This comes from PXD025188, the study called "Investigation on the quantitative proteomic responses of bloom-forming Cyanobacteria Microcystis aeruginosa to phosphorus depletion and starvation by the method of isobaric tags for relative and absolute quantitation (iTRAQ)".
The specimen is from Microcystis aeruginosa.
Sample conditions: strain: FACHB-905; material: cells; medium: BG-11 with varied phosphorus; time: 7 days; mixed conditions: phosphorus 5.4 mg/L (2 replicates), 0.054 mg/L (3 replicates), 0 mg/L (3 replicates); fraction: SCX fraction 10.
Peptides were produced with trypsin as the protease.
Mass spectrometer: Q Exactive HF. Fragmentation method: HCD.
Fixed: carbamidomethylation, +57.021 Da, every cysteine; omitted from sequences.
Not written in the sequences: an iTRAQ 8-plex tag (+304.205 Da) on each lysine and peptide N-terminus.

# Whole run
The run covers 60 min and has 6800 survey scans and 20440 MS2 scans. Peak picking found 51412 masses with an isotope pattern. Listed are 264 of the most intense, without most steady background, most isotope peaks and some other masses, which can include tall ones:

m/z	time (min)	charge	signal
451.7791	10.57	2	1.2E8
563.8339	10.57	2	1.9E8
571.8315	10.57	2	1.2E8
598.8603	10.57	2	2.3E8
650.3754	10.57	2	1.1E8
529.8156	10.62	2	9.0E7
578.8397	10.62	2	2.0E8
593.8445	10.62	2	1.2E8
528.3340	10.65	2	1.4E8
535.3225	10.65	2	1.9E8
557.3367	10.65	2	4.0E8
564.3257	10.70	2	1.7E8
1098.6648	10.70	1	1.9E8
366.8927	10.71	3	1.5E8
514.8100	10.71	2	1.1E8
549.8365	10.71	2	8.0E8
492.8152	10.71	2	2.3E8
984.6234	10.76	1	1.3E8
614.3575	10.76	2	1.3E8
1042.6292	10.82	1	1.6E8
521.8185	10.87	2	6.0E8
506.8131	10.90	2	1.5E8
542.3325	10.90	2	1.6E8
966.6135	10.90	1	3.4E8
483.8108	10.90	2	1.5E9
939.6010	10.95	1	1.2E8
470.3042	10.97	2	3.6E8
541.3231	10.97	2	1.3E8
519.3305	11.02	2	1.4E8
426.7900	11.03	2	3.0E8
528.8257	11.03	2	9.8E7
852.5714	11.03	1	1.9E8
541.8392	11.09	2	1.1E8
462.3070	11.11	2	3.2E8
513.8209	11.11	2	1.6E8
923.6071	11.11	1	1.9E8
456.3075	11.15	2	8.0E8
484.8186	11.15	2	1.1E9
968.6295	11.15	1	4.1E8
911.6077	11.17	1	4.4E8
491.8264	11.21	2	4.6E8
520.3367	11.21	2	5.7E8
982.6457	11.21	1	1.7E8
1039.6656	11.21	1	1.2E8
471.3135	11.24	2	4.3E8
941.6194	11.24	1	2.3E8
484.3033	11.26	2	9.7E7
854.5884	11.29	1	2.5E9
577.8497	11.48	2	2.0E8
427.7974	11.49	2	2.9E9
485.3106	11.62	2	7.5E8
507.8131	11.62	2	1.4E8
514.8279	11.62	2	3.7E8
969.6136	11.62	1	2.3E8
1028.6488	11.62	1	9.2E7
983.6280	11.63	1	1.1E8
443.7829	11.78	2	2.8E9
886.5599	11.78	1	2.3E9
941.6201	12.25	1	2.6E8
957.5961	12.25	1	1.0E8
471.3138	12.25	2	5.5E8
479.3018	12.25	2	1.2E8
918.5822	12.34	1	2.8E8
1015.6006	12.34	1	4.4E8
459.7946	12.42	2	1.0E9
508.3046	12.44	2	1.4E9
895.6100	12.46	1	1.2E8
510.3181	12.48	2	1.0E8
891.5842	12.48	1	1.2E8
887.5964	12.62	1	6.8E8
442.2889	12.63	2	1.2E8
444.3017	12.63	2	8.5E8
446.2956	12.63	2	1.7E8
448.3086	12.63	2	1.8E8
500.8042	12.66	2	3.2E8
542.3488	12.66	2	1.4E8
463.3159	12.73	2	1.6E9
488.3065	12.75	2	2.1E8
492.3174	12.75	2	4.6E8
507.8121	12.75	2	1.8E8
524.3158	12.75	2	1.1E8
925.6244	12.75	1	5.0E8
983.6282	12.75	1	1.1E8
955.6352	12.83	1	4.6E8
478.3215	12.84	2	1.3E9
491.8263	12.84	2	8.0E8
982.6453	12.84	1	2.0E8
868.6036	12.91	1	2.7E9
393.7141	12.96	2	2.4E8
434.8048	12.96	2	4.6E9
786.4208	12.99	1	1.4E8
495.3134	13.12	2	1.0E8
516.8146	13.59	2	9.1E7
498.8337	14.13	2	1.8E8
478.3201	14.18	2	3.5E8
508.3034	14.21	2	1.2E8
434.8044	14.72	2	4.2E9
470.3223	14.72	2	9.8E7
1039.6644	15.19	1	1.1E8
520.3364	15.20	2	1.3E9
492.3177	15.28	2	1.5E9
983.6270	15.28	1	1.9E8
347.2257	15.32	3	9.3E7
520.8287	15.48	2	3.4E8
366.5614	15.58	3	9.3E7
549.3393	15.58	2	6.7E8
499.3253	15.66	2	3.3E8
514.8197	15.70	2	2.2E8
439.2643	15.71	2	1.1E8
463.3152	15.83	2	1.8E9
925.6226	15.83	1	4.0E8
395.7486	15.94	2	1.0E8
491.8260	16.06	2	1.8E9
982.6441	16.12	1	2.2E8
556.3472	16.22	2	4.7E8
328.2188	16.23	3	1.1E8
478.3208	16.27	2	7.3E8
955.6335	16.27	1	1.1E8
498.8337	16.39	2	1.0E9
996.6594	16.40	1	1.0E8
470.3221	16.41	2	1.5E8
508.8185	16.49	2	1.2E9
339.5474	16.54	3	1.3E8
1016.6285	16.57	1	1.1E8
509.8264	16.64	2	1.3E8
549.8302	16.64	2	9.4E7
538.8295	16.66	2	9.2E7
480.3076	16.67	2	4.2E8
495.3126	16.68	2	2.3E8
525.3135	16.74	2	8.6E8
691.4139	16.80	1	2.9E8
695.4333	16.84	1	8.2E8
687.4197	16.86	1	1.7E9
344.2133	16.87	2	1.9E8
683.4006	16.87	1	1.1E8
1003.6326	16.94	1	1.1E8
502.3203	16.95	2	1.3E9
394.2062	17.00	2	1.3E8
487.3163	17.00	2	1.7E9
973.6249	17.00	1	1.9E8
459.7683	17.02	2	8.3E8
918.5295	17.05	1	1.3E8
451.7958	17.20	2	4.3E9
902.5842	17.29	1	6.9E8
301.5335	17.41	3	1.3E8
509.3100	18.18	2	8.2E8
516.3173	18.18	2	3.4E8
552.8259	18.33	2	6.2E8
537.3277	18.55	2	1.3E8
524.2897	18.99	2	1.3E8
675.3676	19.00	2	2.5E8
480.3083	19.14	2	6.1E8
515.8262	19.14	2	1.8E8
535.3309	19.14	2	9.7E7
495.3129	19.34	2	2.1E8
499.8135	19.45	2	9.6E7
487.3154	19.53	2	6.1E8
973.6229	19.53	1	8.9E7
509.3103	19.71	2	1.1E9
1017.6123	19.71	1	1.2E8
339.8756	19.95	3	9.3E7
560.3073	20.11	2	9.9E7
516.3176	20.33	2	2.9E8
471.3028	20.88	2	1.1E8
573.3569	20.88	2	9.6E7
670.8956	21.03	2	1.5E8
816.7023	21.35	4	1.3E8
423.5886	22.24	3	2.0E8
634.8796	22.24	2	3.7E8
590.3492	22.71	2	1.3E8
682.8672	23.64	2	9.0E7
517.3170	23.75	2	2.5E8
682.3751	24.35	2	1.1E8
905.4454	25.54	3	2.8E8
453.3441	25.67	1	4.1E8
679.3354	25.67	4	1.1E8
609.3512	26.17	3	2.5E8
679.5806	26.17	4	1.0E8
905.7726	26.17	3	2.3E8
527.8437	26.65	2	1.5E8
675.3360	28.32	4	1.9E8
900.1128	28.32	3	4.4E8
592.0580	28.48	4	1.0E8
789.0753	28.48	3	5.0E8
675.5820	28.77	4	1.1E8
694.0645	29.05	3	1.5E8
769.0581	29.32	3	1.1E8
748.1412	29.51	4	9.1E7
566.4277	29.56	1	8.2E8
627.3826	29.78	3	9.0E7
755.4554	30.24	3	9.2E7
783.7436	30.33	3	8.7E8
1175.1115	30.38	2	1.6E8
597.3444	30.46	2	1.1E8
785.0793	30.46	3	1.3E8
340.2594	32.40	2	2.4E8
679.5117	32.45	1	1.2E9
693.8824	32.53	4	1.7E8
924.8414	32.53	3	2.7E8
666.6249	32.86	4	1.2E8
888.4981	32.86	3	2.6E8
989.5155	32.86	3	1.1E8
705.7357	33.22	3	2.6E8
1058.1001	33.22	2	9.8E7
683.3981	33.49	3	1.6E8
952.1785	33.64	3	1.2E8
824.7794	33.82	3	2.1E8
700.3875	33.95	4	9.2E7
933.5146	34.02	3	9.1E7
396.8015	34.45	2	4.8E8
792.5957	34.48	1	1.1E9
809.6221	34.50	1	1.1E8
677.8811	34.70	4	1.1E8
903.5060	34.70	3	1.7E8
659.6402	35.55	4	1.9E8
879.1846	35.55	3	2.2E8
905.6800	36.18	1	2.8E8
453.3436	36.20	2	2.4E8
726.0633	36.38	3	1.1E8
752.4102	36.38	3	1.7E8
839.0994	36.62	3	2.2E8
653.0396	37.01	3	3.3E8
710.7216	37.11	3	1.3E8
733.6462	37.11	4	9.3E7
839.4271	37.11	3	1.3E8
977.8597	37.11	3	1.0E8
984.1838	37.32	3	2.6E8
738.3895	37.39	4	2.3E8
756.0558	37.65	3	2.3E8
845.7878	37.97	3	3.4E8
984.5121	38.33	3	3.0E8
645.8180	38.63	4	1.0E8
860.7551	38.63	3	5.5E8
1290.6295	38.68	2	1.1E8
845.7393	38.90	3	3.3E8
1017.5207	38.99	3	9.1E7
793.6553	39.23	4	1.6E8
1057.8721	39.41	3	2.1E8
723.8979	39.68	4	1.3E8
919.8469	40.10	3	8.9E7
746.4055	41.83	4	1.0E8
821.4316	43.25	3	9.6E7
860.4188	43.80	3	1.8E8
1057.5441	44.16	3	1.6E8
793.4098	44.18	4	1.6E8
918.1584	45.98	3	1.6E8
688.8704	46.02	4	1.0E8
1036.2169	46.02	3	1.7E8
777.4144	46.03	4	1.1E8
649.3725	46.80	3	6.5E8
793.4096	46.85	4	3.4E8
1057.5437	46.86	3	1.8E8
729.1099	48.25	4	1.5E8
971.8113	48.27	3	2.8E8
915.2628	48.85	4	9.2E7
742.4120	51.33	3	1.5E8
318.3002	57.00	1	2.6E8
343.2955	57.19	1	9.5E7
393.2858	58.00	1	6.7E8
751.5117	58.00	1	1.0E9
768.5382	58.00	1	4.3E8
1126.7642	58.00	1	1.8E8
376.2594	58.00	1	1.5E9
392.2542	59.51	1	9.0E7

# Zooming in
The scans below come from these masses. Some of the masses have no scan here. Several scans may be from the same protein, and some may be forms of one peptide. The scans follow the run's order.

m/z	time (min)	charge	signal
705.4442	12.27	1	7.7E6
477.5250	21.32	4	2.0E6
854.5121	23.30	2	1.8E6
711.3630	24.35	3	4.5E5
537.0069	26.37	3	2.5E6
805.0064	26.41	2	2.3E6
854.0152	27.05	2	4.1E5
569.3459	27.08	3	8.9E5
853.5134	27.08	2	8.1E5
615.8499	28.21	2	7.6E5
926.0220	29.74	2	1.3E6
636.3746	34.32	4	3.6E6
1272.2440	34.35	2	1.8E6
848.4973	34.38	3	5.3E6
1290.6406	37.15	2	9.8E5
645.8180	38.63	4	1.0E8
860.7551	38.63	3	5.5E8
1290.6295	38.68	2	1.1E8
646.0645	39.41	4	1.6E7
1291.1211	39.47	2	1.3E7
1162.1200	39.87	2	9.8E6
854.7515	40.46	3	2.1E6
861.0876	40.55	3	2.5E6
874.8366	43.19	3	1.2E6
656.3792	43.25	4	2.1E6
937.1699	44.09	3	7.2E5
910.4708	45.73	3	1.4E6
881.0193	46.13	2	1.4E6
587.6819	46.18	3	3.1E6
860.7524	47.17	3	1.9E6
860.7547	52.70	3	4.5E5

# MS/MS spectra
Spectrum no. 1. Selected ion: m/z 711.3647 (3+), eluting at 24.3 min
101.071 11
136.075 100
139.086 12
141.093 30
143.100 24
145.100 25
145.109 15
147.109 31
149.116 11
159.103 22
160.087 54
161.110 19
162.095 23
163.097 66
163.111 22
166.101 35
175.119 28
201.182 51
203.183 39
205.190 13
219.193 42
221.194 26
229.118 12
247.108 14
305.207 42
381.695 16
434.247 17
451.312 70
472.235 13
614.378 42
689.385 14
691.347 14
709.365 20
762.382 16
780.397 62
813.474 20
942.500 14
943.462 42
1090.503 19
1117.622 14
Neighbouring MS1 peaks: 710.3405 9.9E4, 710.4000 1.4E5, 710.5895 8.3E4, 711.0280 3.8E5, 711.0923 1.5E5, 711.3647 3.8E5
Peak annotations:
451.312: y1 +K
614.378: y2 +Y
813.474: y4 +AQ
942.500: y5 +E
762.382: y10^2
434.247: b1 +E
709.365: b4 +SST
1090.503: b7 +SYM
691.347: b4-H2O
101.071: immonium Q
136.075: immonium Y
Candidates, best first: {"ESSTSYMVEAQYK at M+1": "99%"}

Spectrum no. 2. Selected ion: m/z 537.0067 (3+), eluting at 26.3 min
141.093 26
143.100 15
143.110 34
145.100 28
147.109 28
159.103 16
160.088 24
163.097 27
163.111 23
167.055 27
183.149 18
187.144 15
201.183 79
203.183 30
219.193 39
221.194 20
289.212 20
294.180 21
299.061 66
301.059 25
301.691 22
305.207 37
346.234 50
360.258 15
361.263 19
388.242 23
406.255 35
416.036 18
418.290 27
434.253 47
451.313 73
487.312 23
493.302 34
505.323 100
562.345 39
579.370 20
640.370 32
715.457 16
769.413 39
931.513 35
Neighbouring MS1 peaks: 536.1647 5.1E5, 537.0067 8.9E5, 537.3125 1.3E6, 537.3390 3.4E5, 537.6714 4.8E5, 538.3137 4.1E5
Peak annotations:
451.313: y1 +K
579.370: y2 +Q
406.255: b1 +T
505.323: b2 +V
715.457: b4 +PL
562.345: y2-NH3
487.312: b2-H2O
305.207: intact tag
Candidates, best first: {"TVPLTTLQK": "99%"}

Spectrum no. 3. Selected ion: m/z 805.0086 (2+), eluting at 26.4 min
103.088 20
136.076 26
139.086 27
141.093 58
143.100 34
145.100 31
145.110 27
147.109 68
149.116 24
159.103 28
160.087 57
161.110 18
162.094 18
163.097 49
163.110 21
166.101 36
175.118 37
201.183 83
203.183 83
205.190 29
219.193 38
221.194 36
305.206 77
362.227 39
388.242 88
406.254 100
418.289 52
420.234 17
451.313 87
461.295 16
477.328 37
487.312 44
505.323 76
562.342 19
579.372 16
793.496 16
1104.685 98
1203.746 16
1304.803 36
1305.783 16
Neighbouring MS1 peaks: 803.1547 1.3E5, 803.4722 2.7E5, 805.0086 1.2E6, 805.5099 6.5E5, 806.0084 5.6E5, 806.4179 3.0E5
Same neutral mass as scan 2, in a different charge state and at about the same time. Recurring here: that scan's b1, b2, y1 and y2.
Peak annotations:
451.313: y1 +K
579.372: y2 +Q
793.496: y4 +TL
1104.685: y7 +PLT
1203.746: y8 +V
406.254: b1 +T
505.323: b2 +V
562.342: y2-NH3
388.242: y4-H2O^2
487.312: b2-H2O
477.328: a2
305.206: intact tag
Candidates, best first: {"TVPLTTLQK": "99%"}

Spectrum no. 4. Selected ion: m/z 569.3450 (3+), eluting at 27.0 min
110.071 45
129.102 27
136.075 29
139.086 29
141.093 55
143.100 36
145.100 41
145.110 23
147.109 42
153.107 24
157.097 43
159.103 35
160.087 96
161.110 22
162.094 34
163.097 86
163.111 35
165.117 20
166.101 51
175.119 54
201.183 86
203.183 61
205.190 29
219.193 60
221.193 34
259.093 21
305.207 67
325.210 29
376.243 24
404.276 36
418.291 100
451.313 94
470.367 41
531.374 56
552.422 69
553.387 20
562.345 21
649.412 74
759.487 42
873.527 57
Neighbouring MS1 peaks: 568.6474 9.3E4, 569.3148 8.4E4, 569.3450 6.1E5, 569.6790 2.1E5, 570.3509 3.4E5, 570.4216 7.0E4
Peak annotations:
451.313: y1 +K
649.412: y3 +PT
325.210: y3^2
418.291: b1 +L
531.374: b2 +I
759.487: b4 +LD
873.527: b5 +N
305.207: intact tag
Candidates, best first: {"LILDNPSPTK": "99%"}

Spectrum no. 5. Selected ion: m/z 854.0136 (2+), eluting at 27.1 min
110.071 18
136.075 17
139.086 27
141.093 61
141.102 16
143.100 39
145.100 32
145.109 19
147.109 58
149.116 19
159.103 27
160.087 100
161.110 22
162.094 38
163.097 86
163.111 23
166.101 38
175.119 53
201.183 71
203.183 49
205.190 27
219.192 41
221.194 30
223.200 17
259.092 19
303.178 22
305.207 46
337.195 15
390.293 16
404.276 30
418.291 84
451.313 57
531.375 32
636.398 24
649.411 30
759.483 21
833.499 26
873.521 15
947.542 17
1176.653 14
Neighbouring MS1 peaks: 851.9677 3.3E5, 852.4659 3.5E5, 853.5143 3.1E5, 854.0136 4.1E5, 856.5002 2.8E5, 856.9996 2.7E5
Peak annotations:
451.313: y1 +K
649.411: y3 +PT
833.499: y5 +PS
947.542: y6 +N
418.291: b1 +L
531.375: b2 +I
759.483: b4 +LD
873.521: b5 +N
390.293: a1
305.207: intact tag
Candidates, best first: {"LILDNPSPTK at M+1": "99%"}

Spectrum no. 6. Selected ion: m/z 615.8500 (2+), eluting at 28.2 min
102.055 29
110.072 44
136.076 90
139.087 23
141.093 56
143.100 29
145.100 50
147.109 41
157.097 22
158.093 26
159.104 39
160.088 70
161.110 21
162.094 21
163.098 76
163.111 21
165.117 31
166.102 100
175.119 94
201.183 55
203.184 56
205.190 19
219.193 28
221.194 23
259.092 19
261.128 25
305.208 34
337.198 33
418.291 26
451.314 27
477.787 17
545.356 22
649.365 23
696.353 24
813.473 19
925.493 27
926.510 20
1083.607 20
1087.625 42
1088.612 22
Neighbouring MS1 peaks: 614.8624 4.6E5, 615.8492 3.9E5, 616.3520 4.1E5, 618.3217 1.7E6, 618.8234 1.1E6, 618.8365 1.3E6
Peak annotations: none
Candidates, best first: not identified

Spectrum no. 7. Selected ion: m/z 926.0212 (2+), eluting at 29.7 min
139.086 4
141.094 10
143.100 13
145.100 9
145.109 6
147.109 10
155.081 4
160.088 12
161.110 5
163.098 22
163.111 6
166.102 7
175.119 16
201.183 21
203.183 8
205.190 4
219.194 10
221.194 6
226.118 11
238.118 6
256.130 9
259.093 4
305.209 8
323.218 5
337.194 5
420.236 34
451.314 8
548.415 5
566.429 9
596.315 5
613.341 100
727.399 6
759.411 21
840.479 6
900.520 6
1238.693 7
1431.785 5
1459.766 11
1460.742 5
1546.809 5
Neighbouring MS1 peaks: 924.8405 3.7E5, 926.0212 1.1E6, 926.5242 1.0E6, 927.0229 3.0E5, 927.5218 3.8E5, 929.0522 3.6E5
Peak annotations:
175.119: y1 +R
613.341: y6
1431.785: y14
420.236: b1 +N(+0.98)
727.399: b4 +GHI
840.479: b5 +I
1238.693: b9
596.315: b3-H2O
305.209: intact tag
Candidates, best first: {"N(+0.98)GHIIIGIDPQVGGR": "65%"}

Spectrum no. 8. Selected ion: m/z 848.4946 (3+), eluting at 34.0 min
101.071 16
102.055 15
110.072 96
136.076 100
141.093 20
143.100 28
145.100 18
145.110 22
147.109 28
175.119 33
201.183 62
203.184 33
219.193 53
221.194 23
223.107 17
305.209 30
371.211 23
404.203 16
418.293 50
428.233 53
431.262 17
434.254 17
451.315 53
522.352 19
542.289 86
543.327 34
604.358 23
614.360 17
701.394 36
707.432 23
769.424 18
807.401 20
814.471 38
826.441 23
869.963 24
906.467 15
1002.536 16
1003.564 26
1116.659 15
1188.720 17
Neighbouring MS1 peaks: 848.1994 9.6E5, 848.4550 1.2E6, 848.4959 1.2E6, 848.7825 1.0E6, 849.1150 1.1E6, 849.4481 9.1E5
Peak annotations: none
Candidates, best first: unidentified

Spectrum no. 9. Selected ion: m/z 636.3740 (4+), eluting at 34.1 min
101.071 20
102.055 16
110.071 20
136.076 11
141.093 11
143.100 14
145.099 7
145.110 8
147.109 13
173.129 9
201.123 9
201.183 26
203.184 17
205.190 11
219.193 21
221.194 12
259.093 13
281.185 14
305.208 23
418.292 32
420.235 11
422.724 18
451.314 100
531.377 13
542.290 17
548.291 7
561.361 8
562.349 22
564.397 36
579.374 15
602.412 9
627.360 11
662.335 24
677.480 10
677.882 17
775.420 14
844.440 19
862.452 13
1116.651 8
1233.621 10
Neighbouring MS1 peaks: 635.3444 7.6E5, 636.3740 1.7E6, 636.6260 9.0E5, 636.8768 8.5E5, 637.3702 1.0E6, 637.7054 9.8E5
Peak annotations:
451.314: y1 +K
579.374: y2 +Q
418.292: b1 +I
531.377: b2 +L
602.412: b3 +A
1116.651: b8
627.360: b9^2 +H
677.882: b10^2 +T
561.361: y2-H2O
562.349: y2-NH3
101.071: immonium Q
110.071: immonium H
305.208: intact tag
Candidates, best first: {"ILATN(+0.98)GQIHTPLSQALQK": "75%", "ILATNGQ(+0.98)IHTPLSQALQK": "10%"}
The fragments leave the site open.

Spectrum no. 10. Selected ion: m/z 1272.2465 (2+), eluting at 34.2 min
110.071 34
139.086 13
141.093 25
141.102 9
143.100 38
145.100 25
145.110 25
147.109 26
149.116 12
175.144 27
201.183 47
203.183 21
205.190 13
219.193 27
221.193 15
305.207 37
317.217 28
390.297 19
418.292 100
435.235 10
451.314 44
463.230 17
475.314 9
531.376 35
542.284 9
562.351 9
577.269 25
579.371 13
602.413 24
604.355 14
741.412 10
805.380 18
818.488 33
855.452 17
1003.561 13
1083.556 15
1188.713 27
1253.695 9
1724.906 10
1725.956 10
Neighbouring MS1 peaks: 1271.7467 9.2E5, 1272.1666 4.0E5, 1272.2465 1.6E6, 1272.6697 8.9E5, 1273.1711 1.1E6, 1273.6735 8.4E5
Peak annotations:
451.314: y1 +K
579.371: y2 +Q
1188.713: y8
418.292: b1 +I
531.376: b2 +L
602.413: b3 +A
818.488: b5 +TN(+0.98)
1003.561: b7 +GQ
1253.695: b9 +IH
562.351: y2-NH3
390.297: a1
110.071: immonium H
305.207: intact tag
Candidates, best first: {"ILATN(+0.98)GQIHTPLSQALQK at M+1": "65%"}

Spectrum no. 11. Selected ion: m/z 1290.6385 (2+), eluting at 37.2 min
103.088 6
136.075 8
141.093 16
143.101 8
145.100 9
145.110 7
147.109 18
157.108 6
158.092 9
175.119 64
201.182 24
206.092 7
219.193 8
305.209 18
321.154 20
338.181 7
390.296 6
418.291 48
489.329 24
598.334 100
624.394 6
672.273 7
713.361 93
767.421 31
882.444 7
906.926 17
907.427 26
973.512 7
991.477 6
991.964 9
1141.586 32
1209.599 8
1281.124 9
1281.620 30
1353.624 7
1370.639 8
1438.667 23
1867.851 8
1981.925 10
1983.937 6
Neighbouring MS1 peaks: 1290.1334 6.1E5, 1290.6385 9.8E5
Peak annotations:
175.119: y1 +R
338.181: y2 +Y
598.334: y4 +LF
713.361: y5 +D
1141.586: y9
1370.639: y11 +ND
907.427: y15^2
418.291: b1 +L
489.329: b2 +A
767.421: b4 +YD
882.444: b5 +D
991.964: b15^2
157.108: y1-H2O
158.092: y1-NH3
321.154: y2-NH3
1353.624: y11-NH3
390.296: a1
624.394: a3
1281.620: parent-H2O^2
136.075: immonium Y
Candidates, best first: {"LAYDDGRDNDVTIDDLFYR": "90%"}

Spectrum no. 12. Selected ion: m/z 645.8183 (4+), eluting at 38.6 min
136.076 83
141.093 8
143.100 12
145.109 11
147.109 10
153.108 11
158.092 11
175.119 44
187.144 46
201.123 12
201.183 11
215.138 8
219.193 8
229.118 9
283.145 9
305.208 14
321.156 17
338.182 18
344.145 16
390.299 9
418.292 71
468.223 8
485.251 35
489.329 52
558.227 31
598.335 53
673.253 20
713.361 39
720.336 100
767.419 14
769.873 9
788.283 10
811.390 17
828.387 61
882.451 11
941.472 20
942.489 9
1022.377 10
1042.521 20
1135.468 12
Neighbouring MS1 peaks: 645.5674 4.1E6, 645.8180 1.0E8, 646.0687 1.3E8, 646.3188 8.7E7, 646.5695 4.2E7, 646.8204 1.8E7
The same neutral mass as scan 11, at another charge. Shared peaks include that scan's b1, b2, b4, b5, y1, y2, y4 and y5.
Peak annotations:
175.119: y1 +R
338.182: y2 +Y
485.251: y3 +F
598.335: y4 +L
713.361: y5 +D
828.387: y6 +D
941.472: y7 +I
1042.521: y8 +T
418.292: b1 +L
489.329: b2 +A
767.419: b4 +YD
882.451: b5 +D
720.336: b10^2
769.873: b11^2 +V
158.092: y1-NH3
321.156: y2-NH3
468.223: y3-NH3
811.390: b12-H2O^2
390.299: a1
187.144: internal TI-CO
201.123: internal VT
215.138: internal TI
229.118: internal ID
344.145: internal IDD
136.076: immonium Y
Candidates, best first: {"LAYDDGRDNDVTIDDLFYR": "99%"}

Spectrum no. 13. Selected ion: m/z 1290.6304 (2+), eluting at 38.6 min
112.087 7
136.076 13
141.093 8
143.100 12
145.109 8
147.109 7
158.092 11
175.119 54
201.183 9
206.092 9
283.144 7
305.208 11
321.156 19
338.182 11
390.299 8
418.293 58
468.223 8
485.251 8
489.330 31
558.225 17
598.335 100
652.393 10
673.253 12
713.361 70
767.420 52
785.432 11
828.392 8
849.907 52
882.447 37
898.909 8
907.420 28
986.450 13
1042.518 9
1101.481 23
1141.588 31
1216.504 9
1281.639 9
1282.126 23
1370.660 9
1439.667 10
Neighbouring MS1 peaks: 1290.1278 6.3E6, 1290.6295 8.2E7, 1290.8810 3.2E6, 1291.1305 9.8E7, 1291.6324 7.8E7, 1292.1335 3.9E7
Same neutral mass as scan 12, at another charge and at about the same time. Recurring here: scan 12's b5, y1, y2, y3, y4, y5, y6 and y8.
Peak annotations:
175.119: y1 +R
338.182: y2 +Y
485.251: y3 +F
598.335: y4 +L
713.361: y5 +D
828.392: y6 +D
1042.518: y8 +TI
1141.588: y9 +V
1370.660: y11 +ND
849.907: y14^2 +GRD
907.420: y15^2 +D
418.293: b1 +L
489.330: b2 +A
652.393: b3 +Y
767.420: b4 +D
882.447: b5 +D
1439.667: b10
158.092: y1-NH3
321.156: y2-NH3
468.223: y3-NH3
898.909: y15-NH3^2
390.299: a1
1282.126: parent-NH3^2
112.087: immonium R-NH3
136.076: immonium Y
Candidates, best first: {"LAYDDGRDNDVTIDDLFYR": "99%"}

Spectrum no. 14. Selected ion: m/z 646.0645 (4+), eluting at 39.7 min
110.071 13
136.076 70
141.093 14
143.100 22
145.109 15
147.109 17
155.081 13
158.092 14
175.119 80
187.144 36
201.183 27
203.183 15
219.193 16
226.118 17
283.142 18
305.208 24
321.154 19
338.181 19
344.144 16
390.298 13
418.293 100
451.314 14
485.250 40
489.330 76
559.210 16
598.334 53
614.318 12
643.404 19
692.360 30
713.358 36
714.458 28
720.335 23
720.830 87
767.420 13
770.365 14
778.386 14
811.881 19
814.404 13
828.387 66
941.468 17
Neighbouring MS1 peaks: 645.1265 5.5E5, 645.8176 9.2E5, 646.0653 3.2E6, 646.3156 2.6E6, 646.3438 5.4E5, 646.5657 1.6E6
Relative to scan 11, the neutral mass is about 0.97 Da heavier. Shared peaks include scan 11's b1, b2, b4, y1, y2, y4 and y5.
Peak annotations:
175.119: y1 +R
338.181: y2 +Y
485.250: y3 +F
598.334: y4 +L
713.358: y5 +D
828.387: y6 +D
941.468: y7 +I
418.293: b1 +L
489.330: b2 +A
767.420: b4 +YD
720.830: b10^2
770.365: b11^2 +V
158.092: y1-NH3
321.154: y2-NH3
811.881: b12-H2O^2
390.298: a1
344.144: internal IDD
136.076: immonium Y
Candidates, best first: {"LAYDDGRDN(+0.98)DVTIDDLFYR": "85%"}

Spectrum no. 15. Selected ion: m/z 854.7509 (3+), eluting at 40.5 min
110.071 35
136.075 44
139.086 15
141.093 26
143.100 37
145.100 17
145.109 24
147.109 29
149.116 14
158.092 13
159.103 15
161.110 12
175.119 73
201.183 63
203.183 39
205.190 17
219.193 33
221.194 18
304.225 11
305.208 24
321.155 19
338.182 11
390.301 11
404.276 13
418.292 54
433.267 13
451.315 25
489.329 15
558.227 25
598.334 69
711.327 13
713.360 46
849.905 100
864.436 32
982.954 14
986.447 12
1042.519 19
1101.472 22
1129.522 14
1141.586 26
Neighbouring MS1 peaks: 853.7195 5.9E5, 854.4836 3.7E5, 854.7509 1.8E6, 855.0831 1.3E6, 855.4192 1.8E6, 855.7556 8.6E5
Peak annotations:
175.119: y1 +R
338.182: y2 +Y
598.334: y4 +LF
713.360: y5 +D
1042.519: y8 +TID
1141.586: y9 +V
849.905: y14^2
418.292: b1 +L
489.329: b2 +A
864.436: b5 +YDD(-18.01)
711.327: b10^2
982.954: b15^2
158.092: y1-NH3
321.155: y2-NH3
390.301: a1
136.075: immonium Y
Candidates, best first: {"LAYDD(-18.01)GRDNDVTIDDLFYR": "45%", "LAYD(-18.01)DGRDNDVTIDDLFYR": "45%"}
The fragments leave the site open.

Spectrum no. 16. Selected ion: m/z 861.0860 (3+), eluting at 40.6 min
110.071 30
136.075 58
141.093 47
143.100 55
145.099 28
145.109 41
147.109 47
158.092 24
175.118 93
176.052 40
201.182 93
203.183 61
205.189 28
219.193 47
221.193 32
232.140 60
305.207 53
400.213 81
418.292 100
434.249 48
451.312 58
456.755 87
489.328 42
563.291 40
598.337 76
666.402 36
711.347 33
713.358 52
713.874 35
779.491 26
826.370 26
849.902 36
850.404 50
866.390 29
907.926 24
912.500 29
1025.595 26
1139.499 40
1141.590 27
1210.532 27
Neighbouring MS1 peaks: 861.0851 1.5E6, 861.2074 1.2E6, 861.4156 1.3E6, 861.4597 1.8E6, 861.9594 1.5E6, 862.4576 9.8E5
Peak annotations:
175.118: y1 +R
598.337: y4 +LFY
713.358: y5 +D
1141.590: y9
849.902: y14^2
418.292: b1 +L
489.328: b2 +A
158.092: y1-NH3
711.347: b10-H2O^2
136.075: immonium Y
850.404: y14^2 M+1
Candidates, best first: {"LAYDDGRDNDVTIDDLFYR at M+1": "55%", "LAYDDGRDN(+0.98)DVTIDDLFYR": "25%"}
Either deamidation, or the instrument picked a heavier isotope.

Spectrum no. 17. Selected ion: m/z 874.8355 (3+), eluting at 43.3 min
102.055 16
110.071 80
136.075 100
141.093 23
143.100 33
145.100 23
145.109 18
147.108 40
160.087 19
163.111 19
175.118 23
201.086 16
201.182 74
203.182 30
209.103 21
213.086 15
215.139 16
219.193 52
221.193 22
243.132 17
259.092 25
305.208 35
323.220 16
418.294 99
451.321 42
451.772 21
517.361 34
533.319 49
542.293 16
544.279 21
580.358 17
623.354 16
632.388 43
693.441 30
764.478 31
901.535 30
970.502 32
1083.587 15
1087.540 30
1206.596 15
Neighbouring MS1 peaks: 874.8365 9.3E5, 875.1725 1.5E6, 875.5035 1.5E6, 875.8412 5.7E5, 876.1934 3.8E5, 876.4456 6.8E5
Peak annotations:
451.321: y1 +K
580.358: y2 +E
693.441: y3 +L
764.478: y4 +A
901.535: y5 +H
418.294: b1 +L
517.361: b2 +V
102.055: immonium E
110.071: immonium H
305.208: intact tag
Candidates, best first: {"LVGTSGTIETLMTIHALEK": "90%"}

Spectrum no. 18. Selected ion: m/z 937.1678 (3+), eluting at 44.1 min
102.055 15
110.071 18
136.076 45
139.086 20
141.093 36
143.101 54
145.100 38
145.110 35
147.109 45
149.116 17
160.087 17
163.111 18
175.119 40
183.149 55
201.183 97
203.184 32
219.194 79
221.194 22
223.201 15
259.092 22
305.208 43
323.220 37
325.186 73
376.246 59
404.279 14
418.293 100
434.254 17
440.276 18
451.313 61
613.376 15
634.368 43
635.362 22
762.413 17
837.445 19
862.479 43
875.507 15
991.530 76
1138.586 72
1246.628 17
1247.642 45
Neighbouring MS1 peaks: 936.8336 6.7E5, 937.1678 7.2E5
Peak annotations: none
Candidates, best first: no peptide assigned

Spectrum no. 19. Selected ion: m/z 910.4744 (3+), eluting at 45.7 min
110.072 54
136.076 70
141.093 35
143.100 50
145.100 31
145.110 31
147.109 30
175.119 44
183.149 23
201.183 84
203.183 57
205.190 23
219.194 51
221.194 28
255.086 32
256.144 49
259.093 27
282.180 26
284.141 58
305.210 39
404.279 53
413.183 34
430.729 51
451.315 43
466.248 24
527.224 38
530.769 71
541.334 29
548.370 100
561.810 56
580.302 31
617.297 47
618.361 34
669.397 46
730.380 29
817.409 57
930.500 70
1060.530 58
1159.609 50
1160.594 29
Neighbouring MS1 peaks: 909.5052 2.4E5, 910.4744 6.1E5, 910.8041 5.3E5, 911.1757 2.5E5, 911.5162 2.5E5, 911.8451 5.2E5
Peak annotations:
175.119: y1 +R
617.297: y5
730.380: y6 +L
817.409: y7 +S
930.500: y8 +L
404.279: b1 +V
541.334: b2 +H
430.729: b5^2 +GFD
466.248: b6^2 +A
1060.530: b7 +E
530.769: b7^2
580.302: b8^2 +V
413.183: internal PWE
527.224: internal PWEN
110.072: immonium H
305.210: intact tag
Candidates, best first: {"VHGFDAEVPWENILSLGEQQR at M+1": "98%"}

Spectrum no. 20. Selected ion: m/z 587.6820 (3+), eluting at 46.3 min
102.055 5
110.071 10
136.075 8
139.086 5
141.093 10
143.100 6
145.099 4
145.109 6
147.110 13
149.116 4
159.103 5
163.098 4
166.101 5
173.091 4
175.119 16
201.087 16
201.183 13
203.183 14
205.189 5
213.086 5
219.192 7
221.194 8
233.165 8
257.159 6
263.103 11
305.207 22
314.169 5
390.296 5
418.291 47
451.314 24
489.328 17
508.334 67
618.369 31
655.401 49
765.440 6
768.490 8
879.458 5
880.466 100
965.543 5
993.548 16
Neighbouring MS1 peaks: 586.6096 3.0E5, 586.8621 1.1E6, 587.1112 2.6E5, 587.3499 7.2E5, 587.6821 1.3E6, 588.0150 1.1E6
Peak annotations:
451.314: y1 +K
508.334: y2 +G
655.401: y3 +F
768.490: y4 +I
418.291: b1 +I
489.328: b2 +A
618.369: b3 +E
765.440: b4 +F
880.466: b5 +D
993.548: b6 +I
390.296: a1
173.091: internal AE-CO
201.087: internal AE
263.103: internal FD
102.055: immonium E
305.207: intact tag
Candidates, best first: {"IAEFDIIFGK": "99%"}

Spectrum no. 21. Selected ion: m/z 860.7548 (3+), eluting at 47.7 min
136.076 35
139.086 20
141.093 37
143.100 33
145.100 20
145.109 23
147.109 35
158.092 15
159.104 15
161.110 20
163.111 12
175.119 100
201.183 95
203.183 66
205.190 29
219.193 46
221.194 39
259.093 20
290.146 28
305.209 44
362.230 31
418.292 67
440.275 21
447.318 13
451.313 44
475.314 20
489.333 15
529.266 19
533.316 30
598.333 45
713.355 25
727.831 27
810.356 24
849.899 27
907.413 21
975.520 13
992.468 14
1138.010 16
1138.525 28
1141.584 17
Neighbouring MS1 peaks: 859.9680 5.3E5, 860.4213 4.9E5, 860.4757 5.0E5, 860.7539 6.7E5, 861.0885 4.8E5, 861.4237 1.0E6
The same neutral mass as scan 12, in a different charge state, but 9 min later. Recurring here: that scan's b1, b2, y1, y4 and y5.
Peak annotations:
175.119: y1 +R
598.333: y4 +LFY
713.355: y5 +D
1141.584: y9
849.899: y14^2
907.413: y15^2 +D
418.292: b1 +L
489.333: b2 +A
158.092: y1-NH3
136.076: immonium Y
305.209: intact tag
Candidates, best first: {"LAYDDGRDNDVTIDDLFYR": "90%"}

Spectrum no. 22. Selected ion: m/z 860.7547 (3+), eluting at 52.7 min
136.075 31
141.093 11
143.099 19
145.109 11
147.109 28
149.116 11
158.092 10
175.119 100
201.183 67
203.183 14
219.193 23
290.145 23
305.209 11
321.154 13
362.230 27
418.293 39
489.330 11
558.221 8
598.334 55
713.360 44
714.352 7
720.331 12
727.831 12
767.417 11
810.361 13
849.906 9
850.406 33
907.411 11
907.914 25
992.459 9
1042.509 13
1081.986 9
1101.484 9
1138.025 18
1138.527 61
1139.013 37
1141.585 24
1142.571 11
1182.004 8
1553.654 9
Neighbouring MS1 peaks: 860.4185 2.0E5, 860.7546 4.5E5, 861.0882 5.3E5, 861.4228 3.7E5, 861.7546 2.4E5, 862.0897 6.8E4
The same precursor as scan 21, but 5 min later. Shared peaks include that scan's b1, b2, y1, y4, y5, y9, y14^2 and y15^2.
Peak annotations:
175.119: y1 +R
598.334: y4 +LFY
713.360: y5 +D
1042.509: y8 +TID
1141.585: y9 +V
849.906: y14^2
907.411: y15^2 +D
1081.986: y18^2 +AYD
418.293: b1 +L
489.330: b2 +A
767.417: b4 +YD
720.331: b10^2
158.092: y1-NH3
321.154: y2-NH3
810.361: y6-H2O
136.075: immonium Y
305.209: intact tag
Candidates, best first: {"LAYDDGRDNDVTIDDLFYR": "99%"}

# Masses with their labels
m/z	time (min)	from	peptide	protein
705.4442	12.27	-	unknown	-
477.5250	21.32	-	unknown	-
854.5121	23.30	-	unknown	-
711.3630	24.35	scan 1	ESSTSYMVEAQYK at M+1	Porin type major outer membrane protein (B0JJH9)
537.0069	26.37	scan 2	TVPLTTLQK	Dihydrolipoamide acetyltransferase component of pyruvate dehydrogenase complex (B0JJ78)
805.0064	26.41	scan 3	TVPLTTLQK	Dihydrolipoamide acetyltransferase component of pyruvate dehydrogenase complex (B0JJ78)
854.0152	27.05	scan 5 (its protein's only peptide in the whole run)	LILDNPSPTK at M+1	Blue-copper-protein-like protein (B0JW64) (rests on one peptide)
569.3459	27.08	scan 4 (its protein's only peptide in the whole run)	LILDNPSPTK	Blue-copper-protein-like protein (B0JW64) (rests on one peptide)
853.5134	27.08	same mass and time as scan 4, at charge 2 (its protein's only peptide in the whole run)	LILDNPSPTK	Blue-copper-protein-like protein (B0JW64) (rests on one peptide)
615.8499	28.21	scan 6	unknown	-
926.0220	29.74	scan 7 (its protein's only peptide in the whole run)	N(+0.98)GHIIIGIDPQVGGR (uncertain)	Outer membrane protein beta-barrel domain-containing protein (B0JMW7), if the peptide is right (rests on one peptide)
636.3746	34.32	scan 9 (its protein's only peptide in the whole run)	ILATN(+0.98)GQIHTPLSQALQK (site uncertain)	Inositol-1-monophosphatase (B0JR75) (rests on one peptide)
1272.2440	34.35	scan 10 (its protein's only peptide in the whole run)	ILATN(+0.98)GQIHTPLSQALQK at M+1 (uncertain)	Inositol-1-monophosphatase (B0JR75), if the peptide is right (rests on one peptide)
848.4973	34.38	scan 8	unknown	-
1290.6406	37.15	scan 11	LAYDDGRDNDVTIDDLFYR	Porin type major outer membrane protein (B0JJH9)
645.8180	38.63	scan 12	LAYDDGRDNDVTIDDLFYR	Porin type major outer membrane protein (B0JJH9)
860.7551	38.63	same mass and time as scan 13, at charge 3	LAYDDGRDNDVTIDDLFYR	Porin type major outer membrane protein (B0JJH9)
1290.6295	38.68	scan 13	LAYDDGRDNDVTIDDLFYR	Porin type major outer membrane protein (B0JJH9)
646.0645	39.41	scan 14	LAYDDGRDN(+0.98)DVTIDDLFYR	Porin type major outer membrane protein (B0JJH9)
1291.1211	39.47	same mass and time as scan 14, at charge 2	LAYDDGRDN(+0.98)DVTIDDLFYR	Porin type major outer membrane protein (B0JJH9)
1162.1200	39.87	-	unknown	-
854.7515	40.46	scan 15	LAYDD(-18.01)GRDNDVTIDDLFYR (site uncertain)	Porin type major outer membrane protein (B0JJH9)
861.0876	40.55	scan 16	LAYDDGRDNDVTIDDLFYR at M+1 (uncertain)	Porin type major outer membrane protein (B0JJH9), if the peptide is right
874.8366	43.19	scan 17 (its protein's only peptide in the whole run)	LVGTSGTIETLMTIHALEK	ppx (rests on one peptide)
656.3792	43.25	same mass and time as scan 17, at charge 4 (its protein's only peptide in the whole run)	LVGTSGTIETLMTIHALEK	ppx (rests on one peptide)
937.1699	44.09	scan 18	unknown	-
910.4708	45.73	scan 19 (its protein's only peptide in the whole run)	VHGFDAEVPWENILSLGEQQR at M+1	mcyH (rests on one peptide)
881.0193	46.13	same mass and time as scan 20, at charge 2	IAEFDIIFGK	recA
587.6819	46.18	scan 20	IAEFDIIFGK	recA
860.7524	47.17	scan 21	LAYDDGRDNDVTIDDLFYR	Porin type major outer membrane protein (B0JJH9)
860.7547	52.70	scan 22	LAYDDGRDNDVTIDDLFYR	Porin type major outer membrane protein (B0JJH9)

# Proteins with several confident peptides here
- Scans 1, 11, 12, 13, 14, 15, 21 and 22: 2 peptides of Porin type major outer membrane protein (MAE_27990, B0JJH9). These scans cover residues 269-287 and 511-523 of its 560 residues. Scan 16 may belong here too.